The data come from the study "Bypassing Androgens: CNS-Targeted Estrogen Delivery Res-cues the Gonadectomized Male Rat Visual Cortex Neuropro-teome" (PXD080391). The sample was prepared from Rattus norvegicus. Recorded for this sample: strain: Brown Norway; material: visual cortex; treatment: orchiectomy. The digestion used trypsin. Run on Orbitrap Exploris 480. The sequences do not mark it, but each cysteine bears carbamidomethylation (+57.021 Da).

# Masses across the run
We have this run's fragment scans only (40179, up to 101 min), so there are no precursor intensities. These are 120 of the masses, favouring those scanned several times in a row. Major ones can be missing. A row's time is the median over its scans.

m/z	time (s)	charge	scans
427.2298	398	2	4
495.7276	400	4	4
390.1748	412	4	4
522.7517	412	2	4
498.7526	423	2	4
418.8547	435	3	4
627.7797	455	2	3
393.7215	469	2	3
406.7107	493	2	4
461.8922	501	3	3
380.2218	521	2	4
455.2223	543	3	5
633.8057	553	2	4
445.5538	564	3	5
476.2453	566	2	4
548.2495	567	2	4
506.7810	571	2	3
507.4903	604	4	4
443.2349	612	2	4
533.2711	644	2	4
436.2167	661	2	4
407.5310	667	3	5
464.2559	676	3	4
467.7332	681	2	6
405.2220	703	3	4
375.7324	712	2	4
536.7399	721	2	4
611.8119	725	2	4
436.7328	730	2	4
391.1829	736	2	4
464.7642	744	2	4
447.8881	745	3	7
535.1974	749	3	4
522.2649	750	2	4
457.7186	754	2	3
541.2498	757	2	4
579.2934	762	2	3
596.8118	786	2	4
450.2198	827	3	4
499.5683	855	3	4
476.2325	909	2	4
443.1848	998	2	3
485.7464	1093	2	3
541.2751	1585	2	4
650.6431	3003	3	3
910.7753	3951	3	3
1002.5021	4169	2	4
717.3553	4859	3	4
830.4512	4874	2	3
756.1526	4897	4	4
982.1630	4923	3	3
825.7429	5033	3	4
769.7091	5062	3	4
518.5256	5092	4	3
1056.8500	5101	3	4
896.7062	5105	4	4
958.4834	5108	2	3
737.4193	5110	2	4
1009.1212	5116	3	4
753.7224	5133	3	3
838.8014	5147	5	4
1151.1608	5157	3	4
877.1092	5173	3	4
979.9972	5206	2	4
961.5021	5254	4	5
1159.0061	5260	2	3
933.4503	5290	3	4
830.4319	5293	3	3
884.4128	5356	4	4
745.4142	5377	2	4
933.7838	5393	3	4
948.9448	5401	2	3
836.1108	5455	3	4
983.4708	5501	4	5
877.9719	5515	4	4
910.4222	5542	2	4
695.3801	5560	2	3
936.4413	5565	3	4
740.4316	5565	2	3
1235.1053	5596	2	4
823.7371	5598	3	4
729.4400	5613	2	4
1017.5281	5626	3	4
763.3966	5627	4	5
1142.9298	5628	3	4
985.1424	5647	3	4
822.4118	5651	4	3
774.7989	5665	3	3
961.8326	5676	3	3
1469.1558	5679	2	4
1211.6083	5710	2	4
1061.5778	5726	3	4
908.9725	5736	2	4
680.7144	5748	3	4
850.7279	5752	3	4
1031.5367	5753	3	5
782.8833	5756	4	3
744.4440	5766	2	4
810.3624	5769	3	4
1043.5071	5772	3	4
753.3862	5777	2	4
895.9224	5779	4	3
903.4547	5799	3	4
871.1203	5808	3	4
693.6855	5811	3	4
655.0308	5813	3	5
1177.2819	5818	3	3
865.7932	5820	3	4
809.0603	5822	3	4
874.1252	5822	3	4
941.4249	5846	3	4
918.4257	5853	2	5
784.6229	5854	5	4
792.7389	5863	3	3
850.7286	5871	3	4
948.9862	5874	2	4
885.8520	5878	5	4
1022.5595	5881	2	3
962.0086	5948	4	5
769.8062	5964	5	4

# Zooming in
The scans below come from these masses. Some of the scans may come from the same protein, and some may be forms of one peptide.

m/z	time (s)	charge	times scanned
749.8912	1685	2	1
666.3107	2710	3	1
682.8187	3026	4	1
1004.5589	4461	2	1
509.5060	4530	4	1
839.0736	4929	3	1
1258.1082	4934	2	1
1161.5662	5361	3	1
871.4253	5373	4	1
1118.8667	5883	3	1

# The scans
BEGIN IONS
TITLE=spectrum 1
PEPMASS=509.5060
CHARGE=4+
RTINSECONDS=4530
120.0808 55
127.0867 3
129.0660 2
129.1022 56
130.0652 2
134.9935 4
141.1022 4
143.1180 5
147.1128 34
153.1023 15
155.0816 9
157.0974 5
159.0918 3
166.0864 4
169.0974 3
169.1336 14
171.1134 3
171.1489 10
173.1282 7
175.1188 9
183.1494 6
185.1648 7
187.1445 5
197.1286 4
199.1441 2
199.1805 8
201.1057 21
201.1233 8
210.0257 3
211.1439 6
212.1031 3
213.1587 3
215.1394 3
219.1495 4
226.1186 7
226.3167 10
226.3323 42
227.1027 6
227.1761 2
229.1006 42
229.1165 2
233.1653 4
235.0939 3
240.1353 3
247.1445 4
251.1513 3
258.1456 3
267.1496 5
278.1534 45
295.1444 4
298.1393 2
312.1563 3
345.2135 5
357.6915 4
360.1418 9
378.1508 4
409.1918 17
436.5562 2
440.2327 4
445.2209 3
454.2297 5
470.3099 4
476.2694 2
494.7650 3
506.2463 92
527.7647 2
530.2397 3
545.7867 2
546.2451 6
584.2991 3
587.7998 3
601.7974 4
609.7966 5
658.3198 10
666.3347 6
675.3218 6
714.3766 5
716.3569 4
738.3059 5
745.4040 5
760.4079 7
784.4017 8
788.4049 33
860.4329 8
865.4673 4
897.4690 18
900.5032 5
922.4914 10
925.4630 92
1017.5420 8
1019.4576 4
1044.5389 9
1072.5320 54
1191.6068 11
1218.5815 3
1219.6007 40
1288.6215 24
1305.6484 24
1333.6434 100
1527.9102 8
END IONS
Top hit: QDRFAGLHFFNPVPMMK (99%)
From: Hydroxyacyl-coenzyme A dehydrogenase, mitochondrial (Hadh, Q9WVK7)
Ion assignments:
120.0808: immonium F
129.0660: int. AG
129.1022: y1-H2O
143.1180: int. GL-CO
147.1128: y1
169.1336: int. PV-CO
171.1134: int. GL
197.1286: int. PV
201.1057: int. PM-CO
212.1031: int. NP
229.1006: int. PM
251.1513: int. LH
267.1496: int. FF-CO
278.1534: y2
295.1444: int. FF
360.1418: int. PMM
409.1918: y3
445.2209: b11(3+)
506.2463: y4
527.7647: b9-H2O(2+)
530.2397: b4-NH3
546.2451: int. HFFN
658.3198: b11-H2O(2+)
675.3218: b6
760.4079: a7
788.4049: b7
897.4690: a8
925.4630: b8
1044.5389: a9
1072.5320: b9
1191.6068: a10
1219.6007: b10
1305.6484: a11
1333.6434: b11

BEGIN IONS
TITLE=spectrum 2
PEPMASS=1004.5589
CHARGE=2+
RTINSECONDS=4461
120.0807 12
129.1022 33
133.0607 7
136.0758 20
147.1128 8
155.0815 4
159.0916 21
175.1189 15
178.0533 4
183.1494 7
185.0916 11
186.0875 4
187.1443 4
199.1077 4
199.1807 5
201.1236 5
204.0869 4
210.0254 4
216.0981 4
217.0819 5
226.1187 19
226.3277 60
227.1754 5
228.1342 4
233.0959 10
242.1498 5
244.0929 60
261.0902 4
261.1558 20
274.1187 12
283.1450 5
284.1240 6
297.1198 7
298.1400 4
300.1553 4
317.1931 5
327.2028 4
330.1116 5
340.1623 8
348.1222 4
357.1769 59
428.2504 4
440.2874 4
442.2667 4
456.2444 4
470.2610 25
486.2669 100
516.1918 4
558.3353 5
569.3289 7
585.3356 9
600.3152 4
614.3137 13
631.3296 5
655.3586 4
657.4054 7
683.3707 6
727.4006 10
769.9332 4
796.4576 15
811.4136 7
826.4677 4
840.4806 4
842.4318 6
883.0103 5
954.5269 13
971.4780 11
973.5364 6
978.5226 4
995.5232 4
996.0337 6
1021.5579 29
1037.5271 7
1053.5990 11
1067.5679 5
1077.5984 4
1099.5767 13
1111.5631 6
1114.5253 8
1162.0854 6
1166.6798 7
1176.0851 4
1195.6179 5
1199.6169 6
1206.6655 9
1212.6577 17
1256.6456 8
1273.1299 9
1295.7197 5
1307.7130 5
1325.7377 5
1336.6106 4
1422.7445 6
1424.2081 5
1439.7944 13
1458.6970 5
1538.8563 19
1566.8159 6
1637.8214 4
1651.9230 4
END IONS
Top hit: DQLIVNLLKEEQVPQNK (99%)
From: L-lactate dehydrogenase A chain (Ldha, P04642)
Ion assignments:
129.1022: y1-H2O
147.1128: y1
199.1807: int. LI-CO
216.0981: a2
226.1187: int. PQ
227.1754: int. LI
228.1342: int. NL
242.1498: int. QL
244.0929: b2
261.1558: y2
327.2028: int. IVN
340.1623: int. PQN
357.1769: b3
440.2874: int. LIVN
442.2667: a4
470.2610: b4
486.2669: y4
569.3289: b5
585.3356: y5
683.3707: b6
769.9332: y13(2+)
796.4576: b7
826.4677: y14(2+)
842.4318: y7
883.0103: y15(2+)
971.4780: y8
1099.5767: y9
1166.6798: b10
1212.6577: y10
1295.7197: b11
1325.7377: y11
1439.7944: y12
1538.8563: y13
1651.9230: y14

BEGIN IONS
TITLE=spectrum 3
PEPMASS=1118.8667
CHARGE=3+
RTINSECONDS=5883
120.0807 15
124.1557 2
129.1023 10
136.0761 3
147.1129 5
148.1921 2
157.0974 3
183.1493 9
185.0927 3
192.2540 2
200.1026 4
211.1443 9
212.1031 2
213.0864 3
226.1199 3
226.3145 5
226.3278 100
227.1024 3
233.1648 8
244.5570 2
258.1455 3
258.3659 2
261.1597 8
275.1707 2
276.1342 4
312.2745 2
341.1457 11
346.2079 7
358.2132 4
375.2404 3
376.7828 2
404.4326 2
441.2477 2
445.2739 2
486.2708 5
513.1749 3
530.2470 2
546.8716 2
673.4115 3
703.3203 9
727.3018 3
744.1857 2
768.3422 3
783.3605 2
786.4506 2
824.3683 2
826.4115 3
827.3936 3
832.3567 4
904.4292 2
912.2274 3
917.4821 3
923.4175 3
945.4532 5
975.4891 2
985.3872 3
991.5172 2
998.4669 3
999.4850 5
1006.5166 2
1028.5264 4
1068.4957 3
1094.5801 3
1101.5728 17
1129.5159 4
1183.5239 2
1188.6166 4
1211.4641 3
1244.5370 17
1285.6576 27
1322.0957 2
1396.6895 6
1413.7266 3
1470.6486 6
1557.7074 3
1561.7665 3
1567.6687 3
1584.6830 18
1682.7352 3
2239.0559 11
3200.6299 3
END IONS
Top hit: FILDGWHEMDPENPLFQPSPSMNNLVAQK (99%)
From: Hydroxyacyl-coenzyme A dehydrogenase, mitochondrial (Hadh, Q9WVK7)
Ion assignments:
120.0807: immonium F
129.1023: y1-H2O
147.1129: y1
233.1648: a2
258.1455: y2-NH3
261.1597: b2
275.1707: y2
341.1457: int. PEN
346.2079: y3
358.2132: int. PLF
441.2477: int. NNLV
445.2739: y4
486.2708: int. PLFQ
513.1749: int. HEMD
786.4506: y7
832.3567: b14-H2O(2+)
917.4821: y8
998.4669: b8
1101.5728: y10
1129.5159: b9
1188.6166: y11
1244.5370: b10
1285.6576: y12
1396.6895: y13-NH3
1413.7266: y13
1470.6486: b12
1567.6687: b13-NH3
1584.6830: b13

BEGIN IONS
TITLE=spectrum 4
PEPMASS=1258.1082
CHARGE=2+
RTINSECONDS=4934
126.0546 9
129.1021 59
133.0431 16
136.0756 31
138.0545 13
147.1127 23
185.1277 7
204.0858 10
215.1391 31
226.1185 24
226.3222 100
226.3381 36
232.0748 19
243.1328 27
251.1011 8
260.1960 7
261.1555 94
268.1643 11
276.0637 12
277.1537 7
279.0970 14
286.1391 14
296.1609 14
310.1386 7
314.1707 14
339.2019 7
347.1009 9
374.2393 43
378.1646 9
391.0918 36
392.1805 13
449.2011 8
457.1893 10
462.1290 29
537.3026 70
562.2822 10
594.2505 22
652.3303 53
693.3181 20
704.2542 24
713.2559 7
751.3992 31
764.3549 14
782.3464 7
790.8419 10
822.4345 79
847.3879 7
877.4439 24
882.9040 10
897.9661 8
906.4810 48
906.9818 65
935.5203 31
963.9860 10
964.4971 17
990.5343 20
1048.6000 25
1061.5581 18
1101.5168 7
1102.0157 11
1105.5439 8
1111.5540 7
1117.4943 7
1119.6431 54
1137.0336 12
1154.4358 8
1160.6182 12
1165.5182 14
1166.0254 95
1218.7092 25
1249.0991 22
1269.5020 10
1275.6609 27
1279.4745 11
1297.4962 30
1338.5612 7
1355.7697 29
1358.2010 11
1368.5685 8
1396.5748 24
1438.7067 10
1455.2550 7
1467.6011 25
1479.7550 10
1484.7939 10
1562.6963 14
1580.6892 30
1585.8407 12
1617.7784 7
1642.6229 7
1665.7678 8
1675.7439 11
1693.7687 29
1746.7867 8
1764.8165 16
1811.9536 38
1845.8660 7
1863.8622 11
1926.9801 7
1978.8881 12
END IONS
Top hit: ELACDDPETEHVALIAVDYLNK (99%)
From: Alpha-2-HS-glycoprotein (Ahsg, P24090)
Ion assignments:
129.1021: y1-H2O
133.0431: immonium C(cam)
136.0756: immonium Y
147.1127: y1
185.1277: int. LA
215.1391: a2
232.0748: int. AC
243.1328: b2
251.1011: int. DY-CO
261.1555: y2
276.0637: int. CD
277.1537: int. YL
279.0970: int. DY
286.1391: int. AVD
296.1609: b3-H2O
314.1707: b3
347.1009: int. ACD
374.2393: y3
378.1646: int. VDY
391.0918: int. CDD
392.1805: int. DYL
449.2011: int. AVDY
457.1893: int. PETE
462.1290: int. ACDD
537.3026: y4
594.2505: int. PETEH
652.3303: y5
693.3181: int. PETEHV
704.2542: b6
751.3992: y6
790.8419: b14(2+)
822.4345: y7
847.3879: b15(2+)
882.9040: b16(2+)
897.9661: y16-NH3(2+)
906.4810: y16(2+)
906.9818: y16(2+) M+1
935.5203: y8
963.9860: y17(2+)
1048.6000: y9
1101.5168: y19(2+)
1102.0157: y19(2+) M+1
1119.6431: y10
1137.0336: y20(2+)
1218.7092: y11
1249.0991: p-H2O(2+)
1269.5020: a11
1279.4745: b11-H2O
1297.4962: b11
1355.7697: y12
1368.5685: a12
1396.5748: b12
1467.6011: b13
1484.7939: y13
1562.6963: b14-H2O
1580.6892: b14
1585.8407: y14
1665.7678: a15
1675.7439: b15-H2O
1693.7687: b15
1746.7867: b16-H2O
1764.8165: b16
1811.9536: y16
1845.8660: b17-H2O
1863.8622: b17
1926.9801: y17
1978.8881: b18

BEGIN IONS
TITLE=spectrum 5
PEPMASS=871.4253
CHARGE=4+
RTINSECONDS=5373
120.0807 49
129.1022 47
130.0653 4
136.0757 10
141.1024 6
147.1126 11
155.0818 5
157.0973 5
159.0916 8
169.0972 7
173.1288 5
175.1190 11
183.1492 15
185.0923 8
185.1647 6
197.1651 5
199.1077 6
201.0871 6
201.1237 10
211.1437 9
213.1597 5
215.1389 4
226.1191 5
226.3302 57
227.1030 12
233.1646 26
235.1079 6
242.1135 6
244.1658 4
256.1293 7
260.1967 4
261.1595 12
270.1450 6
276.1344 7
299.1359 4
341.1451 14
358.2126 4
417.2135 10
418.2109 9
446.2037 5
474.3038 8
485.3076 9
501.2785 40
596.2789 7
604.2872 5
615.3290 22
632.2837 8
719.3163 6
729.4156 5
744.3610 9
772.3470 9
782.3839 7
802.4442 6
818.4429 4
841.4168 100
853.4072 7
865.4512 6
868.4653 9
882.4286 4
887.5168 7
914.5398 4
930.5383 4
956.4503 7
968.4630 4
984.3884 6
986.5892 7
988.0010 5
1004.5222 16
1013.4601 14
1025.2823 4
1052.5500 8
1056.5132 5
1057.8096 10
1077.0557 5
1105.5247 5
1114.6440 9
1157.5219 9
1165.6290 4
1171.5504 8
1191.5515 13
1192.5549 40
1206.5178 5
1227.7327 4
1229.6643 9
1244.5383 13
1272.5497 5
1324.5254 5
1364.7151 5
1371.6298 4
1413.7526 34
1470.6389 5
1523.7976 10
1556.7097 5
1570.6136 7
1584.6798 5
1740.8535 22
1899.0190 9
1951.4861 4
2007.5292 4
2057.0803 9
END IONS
Relative to scan 3, this peptide measures about 128.09 Da heavier. The peaks in common include scan 3's b2, b10, b12, b13 and y1. Shifted by that mass: scan 3's y3 to 474.3038 (y4 here), y7 to 914.5398 (y8 here), y10 to 1229.6643 (y11 here), y12 to 1413.7526 (y13 here).
Top hit: FILDGWHEMDPENPLFQPSPSMNNLVAQKK (90%)
From: Hydroxyacyl-coenzyme A dehydrogenase, mitochondrial (Hadh, Q9WVK7)
Ion assignments:
120.0807: immonium F
129.1022: y1-H2O
147.1126: y1
159.0916: immonium W
233.1646: a2
261.1595: b2
341.1451: int. PEN
358.2126: int. PLF
474.3038: y4
914.5398: y8
1229.6643: y11
1244.5383: b10
1413.7526: y13
1470.6389: b12
1523.7976: y14-H2O
1584.6798: b13
1899.0190: y17

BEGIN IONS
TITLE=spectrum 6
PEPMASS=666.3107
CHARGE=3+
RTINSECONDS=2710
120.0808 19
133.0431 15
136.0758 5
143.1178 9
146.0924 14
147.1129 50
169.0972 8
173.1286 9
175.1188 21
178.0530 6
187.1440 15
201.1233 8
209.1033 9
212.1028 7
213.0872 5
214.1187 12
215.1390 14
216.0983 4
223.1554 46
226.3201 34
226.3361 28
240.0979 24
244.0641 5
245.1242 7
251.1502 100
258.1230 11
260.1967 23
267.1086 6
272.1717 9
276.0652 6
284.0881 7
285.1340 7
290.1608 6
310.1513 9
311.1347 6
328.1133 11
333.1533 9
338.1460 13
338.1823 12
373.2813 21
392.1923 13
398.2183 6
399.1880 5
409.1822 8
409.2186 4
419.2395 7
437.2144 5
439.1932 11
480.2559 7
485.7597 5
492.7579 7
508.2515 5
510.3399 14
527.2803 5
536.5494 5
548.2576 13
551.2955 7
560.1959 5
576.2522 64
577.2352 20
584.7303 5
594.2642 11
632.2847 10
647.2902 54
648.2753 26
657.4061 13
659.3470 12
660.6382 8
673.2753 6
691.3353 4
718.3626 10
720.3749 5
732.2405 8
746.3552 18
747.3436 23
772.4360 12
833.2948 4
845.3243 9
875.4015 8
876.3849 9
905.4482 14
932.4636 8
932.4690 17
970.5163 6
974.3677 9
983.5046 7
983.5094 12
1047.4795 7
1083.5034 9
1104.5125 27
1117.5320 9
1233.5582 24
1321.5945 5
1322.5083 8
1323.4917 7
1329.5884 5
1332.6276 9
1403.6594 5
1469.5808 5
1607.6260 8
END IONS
Top hit: QQAEHAVEGDCDFHILK (99%)
From: Alpha-2-HS-glycoprotein (Ahsg, P24090)
Ion assignments:
120.0808: immonium F
133.0431: immonium C(cam)
147.1129: y1
187.1440: y3(2+)
209.1033: int. HA
223.1554: int. HI-CO
240.0979: b2-NH3
251.1502: int. HI
260.1967: y2
267.1086: int. EH
276.0652: int. DC
285.1340: int. FH
310.1513: b3-H2O
311.1347: b3-NH3
333.1533: b6(2+)
338.1460: int. AEH
373.2813: y3
398.2183: int. FHI
409.1822: int. AEHA
437.2144: int. EHAV
439.1932: b4-H2O
510.3399: y4
560.1959: int. CDFH
576.2522: b5-H2O
577.2352: b5-NH3
594.2642: b5
647.2902: b6-H2O
648.2753: b6-NH3
657.4061: y5
660.6382: p-NH3(3+)
746.3552: b7-H2O
747.3436: b7-NH3
772.4360: y6
875.4015: b8-H2O
876.3849: b8-NH3
932.4636: y7
1104.5125: y9
1233.5582: y10
1322.5083: b12-H2O
1323.4917: b12-NH3
1332.6276: y11
1403.6594: y12
1469.5808: b13-H2O
1607.6260: b14-NH3

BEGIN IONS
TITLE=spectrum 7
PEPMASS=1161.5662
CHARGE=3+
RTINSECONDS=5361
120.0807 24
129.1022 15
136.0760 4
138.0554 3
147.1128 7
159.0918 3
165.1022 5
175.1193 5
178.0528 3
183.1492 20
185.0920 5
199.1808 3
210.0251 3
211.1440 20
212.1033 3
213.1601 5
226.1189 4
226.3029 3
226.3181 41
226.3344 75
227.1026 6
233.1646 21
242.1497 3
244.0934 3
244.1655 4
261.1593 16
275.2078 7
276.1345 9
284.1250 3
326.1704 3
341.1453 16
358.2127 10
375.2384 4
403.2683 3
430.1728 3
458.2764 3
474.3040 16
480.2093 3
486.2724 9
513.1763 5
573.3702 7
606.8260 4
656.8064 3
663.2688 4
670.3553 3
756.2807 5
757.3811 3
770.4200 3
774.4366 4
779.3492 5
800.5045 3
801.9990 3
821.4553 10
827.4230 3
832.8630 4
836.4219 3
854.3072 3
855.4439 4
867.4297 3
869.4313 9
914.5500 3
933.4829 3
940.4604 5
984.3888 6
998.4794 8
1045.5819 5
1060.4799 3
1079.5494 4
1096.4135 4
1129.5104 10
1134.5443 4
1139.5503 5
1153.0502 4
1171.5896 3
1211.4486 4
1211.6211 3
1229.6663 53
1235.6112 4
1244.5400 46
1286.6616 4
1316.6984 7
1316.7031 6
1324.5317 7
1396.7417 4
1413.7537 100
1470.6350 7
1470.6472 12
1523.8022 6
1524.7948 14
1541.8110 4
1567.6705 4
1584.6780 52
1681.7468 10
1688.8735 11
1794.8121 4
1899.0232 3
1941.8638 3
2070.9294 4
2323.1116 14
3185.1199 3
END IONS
The same neutral mass as scan 5, in a different charge state and at about the same time. The peaks in common include that scan's b12, b13, y1, y4, y8, y11, y13 and y17.
Top hit: FILDGWHEMDPENPLFQPSPSMNNLVAQKK (99%)
From: Hydroxyacyl-coenzyme A dehydrogenase, mitochondrial (Hadh, Q9WVK7)
Ion assignments:
120.0807: immonium F
129.1022: y1-H2O
147.1128: y1
159.0918: immonium W
183.1492: int. PL-CO
185.0920: int. PS
211.1440: int. PL
212.1033: int. NP
213.1601: int. LV
226.1189: int. QP
227.1026: int. PE
233.1646: a2
244.0934: int. EN
261.1593: b2
275.2078: y2
276.1345: int. FQ
341.1453: int. PEN
358.2127: int. PLF
403.2683: y3
430.1728: int. PSMN
474.3040: y4
486.2724: int. PLFQ
513.1763: int. HEMD
573.3702: y5
606.8260: y11-NH3(2+)
670.3553: int. PLFQPS
800.5045: y7
832.8630: b14-NH3(2+)
836.4219: y15-NH3(2+)
869.4313: b7
914.5500: y8
998.4794: b8
1045.5819: y9
1129.5104: b9
1229.6663: y11
1244.5400: b10
1316.6984: y12
1413.7537: y13
1470.6350: b12
1523.8022: y14-H2O
1524.7948: y14-NH3
1541.8110: y14
1584.6780: b13
1681.7468: b14
1688.8735: y15
1794.8121: b15
1899.0232: y17

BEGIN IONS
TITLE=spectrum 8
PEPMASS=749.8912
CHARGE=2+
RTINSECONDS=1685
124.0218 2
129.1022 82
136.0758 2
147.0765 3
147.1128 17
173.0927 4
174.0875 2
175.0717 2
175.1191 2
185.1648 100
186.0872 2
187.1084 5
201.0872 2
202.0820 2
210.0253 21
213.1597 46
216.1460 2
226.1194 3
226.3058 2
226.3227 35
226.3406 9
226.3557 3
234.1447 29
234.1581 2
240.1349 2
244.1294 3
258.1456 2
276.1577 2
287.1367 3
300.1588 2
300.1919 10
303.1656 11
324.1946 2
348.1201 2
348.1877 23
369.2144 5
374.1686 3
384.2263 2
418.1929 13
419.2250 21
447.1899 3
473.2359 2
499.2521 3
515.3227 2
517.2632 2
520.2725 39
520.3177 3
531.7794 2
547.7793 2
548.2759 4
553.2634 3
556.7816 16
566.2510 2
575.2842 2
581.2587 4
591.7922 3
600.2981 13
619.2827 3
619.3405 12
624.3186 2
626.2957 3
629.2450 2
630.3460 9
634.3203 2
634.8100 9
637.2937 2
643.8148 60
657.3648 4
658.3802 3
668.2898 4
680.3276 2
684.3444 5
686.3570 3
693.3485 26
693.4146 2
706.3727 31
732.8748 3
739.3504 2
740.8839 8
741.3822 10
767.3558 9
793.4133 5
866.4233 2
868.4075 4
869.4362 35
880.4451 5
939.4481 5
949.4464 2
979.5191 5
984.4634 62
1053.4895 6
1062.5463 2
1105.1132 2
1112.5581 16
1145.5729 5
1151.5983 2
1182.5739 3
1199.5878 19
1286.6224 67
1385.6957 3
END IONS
Top hit: IVSSKDYSVTANSK (99%)
From: L-lactate dehydrogenase A chain (Ldha, P04642)
Ion assignments:
129.1022: y1-H2O
136.0758: immonium Y
147.0765: int. SS-CO
147.1128: y1
173.0927: int. TA
174.0875: int. NS-CO
175.0717: int. SS
185.1648: a2
186.0872: int. AN
187.1084: int. VS
202.0820: int. NS
213.1597: b2
234.1447: y2
244.1294: int. KD
287.1367: int. TAN
300.1919: b3
303.1656: int. SSK
348.1877: y3
369.2144: b4-H2O
374.1686: int. TANS
418.1929: int. SSKD
419.2250: y4
515.3227: b5
520.2725: y5
531.7794: b10-H2O(2+)
547.7793: y10-H2O(2+)
556.7816: y10(2+)
600.2981: y11(2+)
619.3405: y6
624.3186: b12-H2O(2+)
630.3460: b6
634.8100: y12-H2O(2+)
643.8148: y12(2+)
684.3444: y13-H2O(2+)
693.3485: y13(2+)
706.3727: y7
740.8839: p-H2O(2+)
741.3822: p-NH3(2+)
793.4133: b7
869.4362: y8
880.4451: b8
984.4634: y9
1062.5463: b10-H2O
1112.5581: y10
1151.5983: b11
1182.5739: y11-NH3
1199.5878: y11
1286.6224: y12
1385.6957: y13

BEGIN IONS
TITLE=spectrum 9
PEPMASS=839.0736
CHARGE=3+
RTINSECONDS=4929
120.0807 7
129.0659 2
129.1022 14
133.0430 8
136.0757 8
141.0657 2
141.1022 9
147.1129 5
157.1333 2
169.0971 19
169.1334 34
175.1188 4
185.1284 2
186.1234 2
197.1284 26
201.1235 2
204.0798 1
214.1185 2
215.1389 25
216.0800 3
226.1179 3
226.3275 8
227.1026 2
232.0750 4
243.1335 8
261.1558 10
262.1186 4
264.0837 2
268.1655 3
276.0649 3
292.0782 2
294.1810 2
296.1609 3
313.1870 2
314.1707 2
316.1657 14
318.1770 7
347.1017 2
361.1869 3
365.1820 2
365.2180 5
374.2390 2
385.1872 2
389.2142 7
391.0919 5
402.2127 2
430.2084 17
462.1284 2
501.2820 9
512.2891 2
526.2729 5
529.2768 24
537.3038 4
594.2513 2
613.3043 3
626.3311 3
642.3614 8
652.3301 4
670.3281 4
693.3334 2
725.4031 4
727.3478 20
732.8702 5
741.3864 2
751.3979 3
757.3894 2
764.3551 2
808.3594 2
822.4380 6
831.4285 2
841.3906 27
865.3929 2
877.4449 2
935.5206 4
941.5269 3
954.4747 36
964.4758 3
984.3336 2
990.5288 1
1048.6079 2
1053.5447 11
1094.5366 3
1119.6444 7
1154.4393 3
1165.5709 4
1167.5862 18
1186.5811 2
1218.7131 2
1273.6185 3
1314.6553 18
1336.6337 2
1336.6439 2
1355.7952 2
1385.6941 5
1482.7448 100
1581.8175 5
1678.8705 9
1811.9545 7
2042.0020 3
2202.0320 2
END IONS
Same neutral mass as scan 4, in a different charge state and at about the same time. The peaks in common include that scan's y5, y6, y7, y8, y9, y10, y11 and y16.
Top hit: ELACDDPETEHVALIAVDYLNK (99%)
From: Alpha-2-HS-glycoprotein (Ahsg, P24090)
Ion assignments:
129.1022: y1-H2O
133.0430: immonium C(cam)
136.0757: immonium Y
147.1129: y1
215.1389: a2
243.1335: b2
261.1558: y2
296.1609: b3-H2O
314.1707: b3
374.2390: y3
537.3038: y4
652.3301: y5
751.3979: y6
822.4380: y7
935.5206: y8
1048.6079: y9
1119.6444: y10
1218.7131: y11
1811.9545: y16
2042.0020: y18
2202.0320: y19

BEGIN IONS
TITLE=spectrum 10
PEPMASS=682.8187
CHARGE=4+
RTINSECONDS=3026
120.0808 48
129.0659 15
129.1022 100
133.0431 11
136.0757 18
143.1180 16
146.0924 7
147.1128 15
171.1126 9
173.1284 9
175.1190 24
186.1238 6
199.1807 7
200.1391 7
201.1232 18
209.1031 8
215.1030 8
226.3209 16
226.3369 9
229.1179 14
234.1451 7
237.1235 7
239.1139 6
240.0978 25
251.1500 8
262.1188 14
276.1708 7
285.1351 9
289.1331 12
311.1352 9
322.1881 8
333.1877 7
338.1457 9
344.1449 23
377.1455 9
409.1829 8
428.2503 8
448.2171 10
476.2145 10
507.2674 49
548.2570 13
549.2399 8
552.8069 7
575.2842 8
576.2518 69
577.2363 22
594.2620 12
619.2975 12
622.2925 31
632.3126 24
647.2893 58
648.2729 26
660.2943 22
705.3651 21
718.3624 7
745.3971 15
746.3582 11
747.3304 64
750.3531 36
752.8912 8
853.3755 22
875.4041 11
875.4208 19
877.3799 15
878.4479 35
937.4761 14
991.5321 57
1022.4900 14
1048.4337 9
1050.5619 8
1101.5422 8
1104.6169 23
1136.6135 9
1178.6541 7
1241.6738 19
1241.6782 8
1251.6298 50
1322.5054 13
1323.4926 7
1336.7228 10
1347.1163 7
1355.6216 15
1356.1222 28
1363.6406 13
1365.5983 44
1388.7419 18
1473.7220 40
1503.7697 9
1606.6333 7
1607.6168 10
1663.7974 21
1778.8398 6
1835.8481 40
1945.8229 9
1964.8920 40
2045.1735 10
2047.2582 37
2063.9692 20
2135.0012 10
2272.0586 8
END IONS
Against scan 6, this peptide measures about 731.34 Da heavier. Shared peaks include that scan's b5. Moved by the same mass, divided by the ion's charge: scan 6's y1 to 878.4479 (y7 here), y2 to 991.5321 (y8 here), y3 to 1104.6169 (y9 here), y3(2+) to 552.8069 (y9(2+) here), y4 to 1241.6738 (y10 here).
Top hit: QQAEHAVEGDCDFHILKQDGQFR (99%)
From: Alpha-2-HS-glycoprotein (Ahsg, P24090)
Ion assignments:
120.0808: immonium F
133.0431: immonium C(cam)
143.1180: int. AV-CO
171.1126: int. AV
175.1190: y1
201.1232: int. VE-CO
209.1031: int. HA
229.1179: int. VE
239.1139: b2-H2O
240.0978: b2-NH3
251.1500: int. HI
285.1351: int. FH
311.1352: b3-NH3
322.1881: y2
338.1457: int. AEH
409.1829: int. AEHA
507.2674: y4
552.8069: y9(2+)
576.2518: b5-H2O
577.2363: b5-NH3
594.2620: b5
622.2925: y5
647.2893: b6-H2O
648.2729: b6-NH3
746.3582: b7-H2O
750.3531: y6
875.4041: b8-H2O
878.4479: y7
991.5321: y8
1048.4337: b10-NH3
1104.6169: y9
1241.6738: y10
1322.5054: b12-H2O
1323.4926: b12-NH3
1388.7419: y11
1503.7697: y12
1606.6333: b14-H2O
1607.6168: b14-NH3
1663.7974: y13
1778.8398: y14
1835.8481: y15
1964.8920: y16
2063.9692: y17
2135.0012: y18
2272.0586: y19

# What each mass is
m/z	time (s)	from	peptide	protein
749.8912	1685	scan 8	IVSSKDYSVTANSK	Ldha
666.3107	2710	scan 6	QQAEHAVEGDCDFHILK	Ahsg
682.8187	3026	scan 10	QQAEHAVEGDCDFHILKQDGQFR	Ahsg
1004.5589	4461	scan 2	DQLIVNLLKEEQVPQNK	Ldha
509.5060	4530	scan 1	QDRFAGLHFFNPVPMMK	Hadh
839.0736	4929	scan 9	ELACDDPETEHVALIAVDYLNK	Ahsg
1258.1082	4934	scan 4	ELACDDPETEHVALIAVDYLNK	Ahsg
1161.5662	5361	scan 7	FILDGWHEMDPENPLFQPSPSMNNLVAQKK	Hadh
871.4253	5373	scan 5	FILDGWHEMDPENPLFQPSPSMNNLVAQKK	Hadh
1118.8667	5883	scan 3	FILDGWHEMDPENPLFQPSPSMNNLVAQK	Hadh

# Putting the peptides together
- Scans 1, 3, 5 and 7: 3 peptides of Hydroxyacyl-coenzyme A dehydrogenase, mitochondrial (Hadh, Q9WVK7). These scans cover residues 163-179 and 272-301 of its 314 residues.
- Scans 2 and 8: 2 peptides of L-lactate dehydrogenase A chain (Ldha, P04642). These scans cover residues 6-22 and 77-90 of its 332 residues.
- Scans 4, 6, 9 and 10: 3 peptides of Alpha-2-HS-glycoprotein (Ahsg, P24090). These scans cover residues 29-50 and 104-126 of its 352 residues.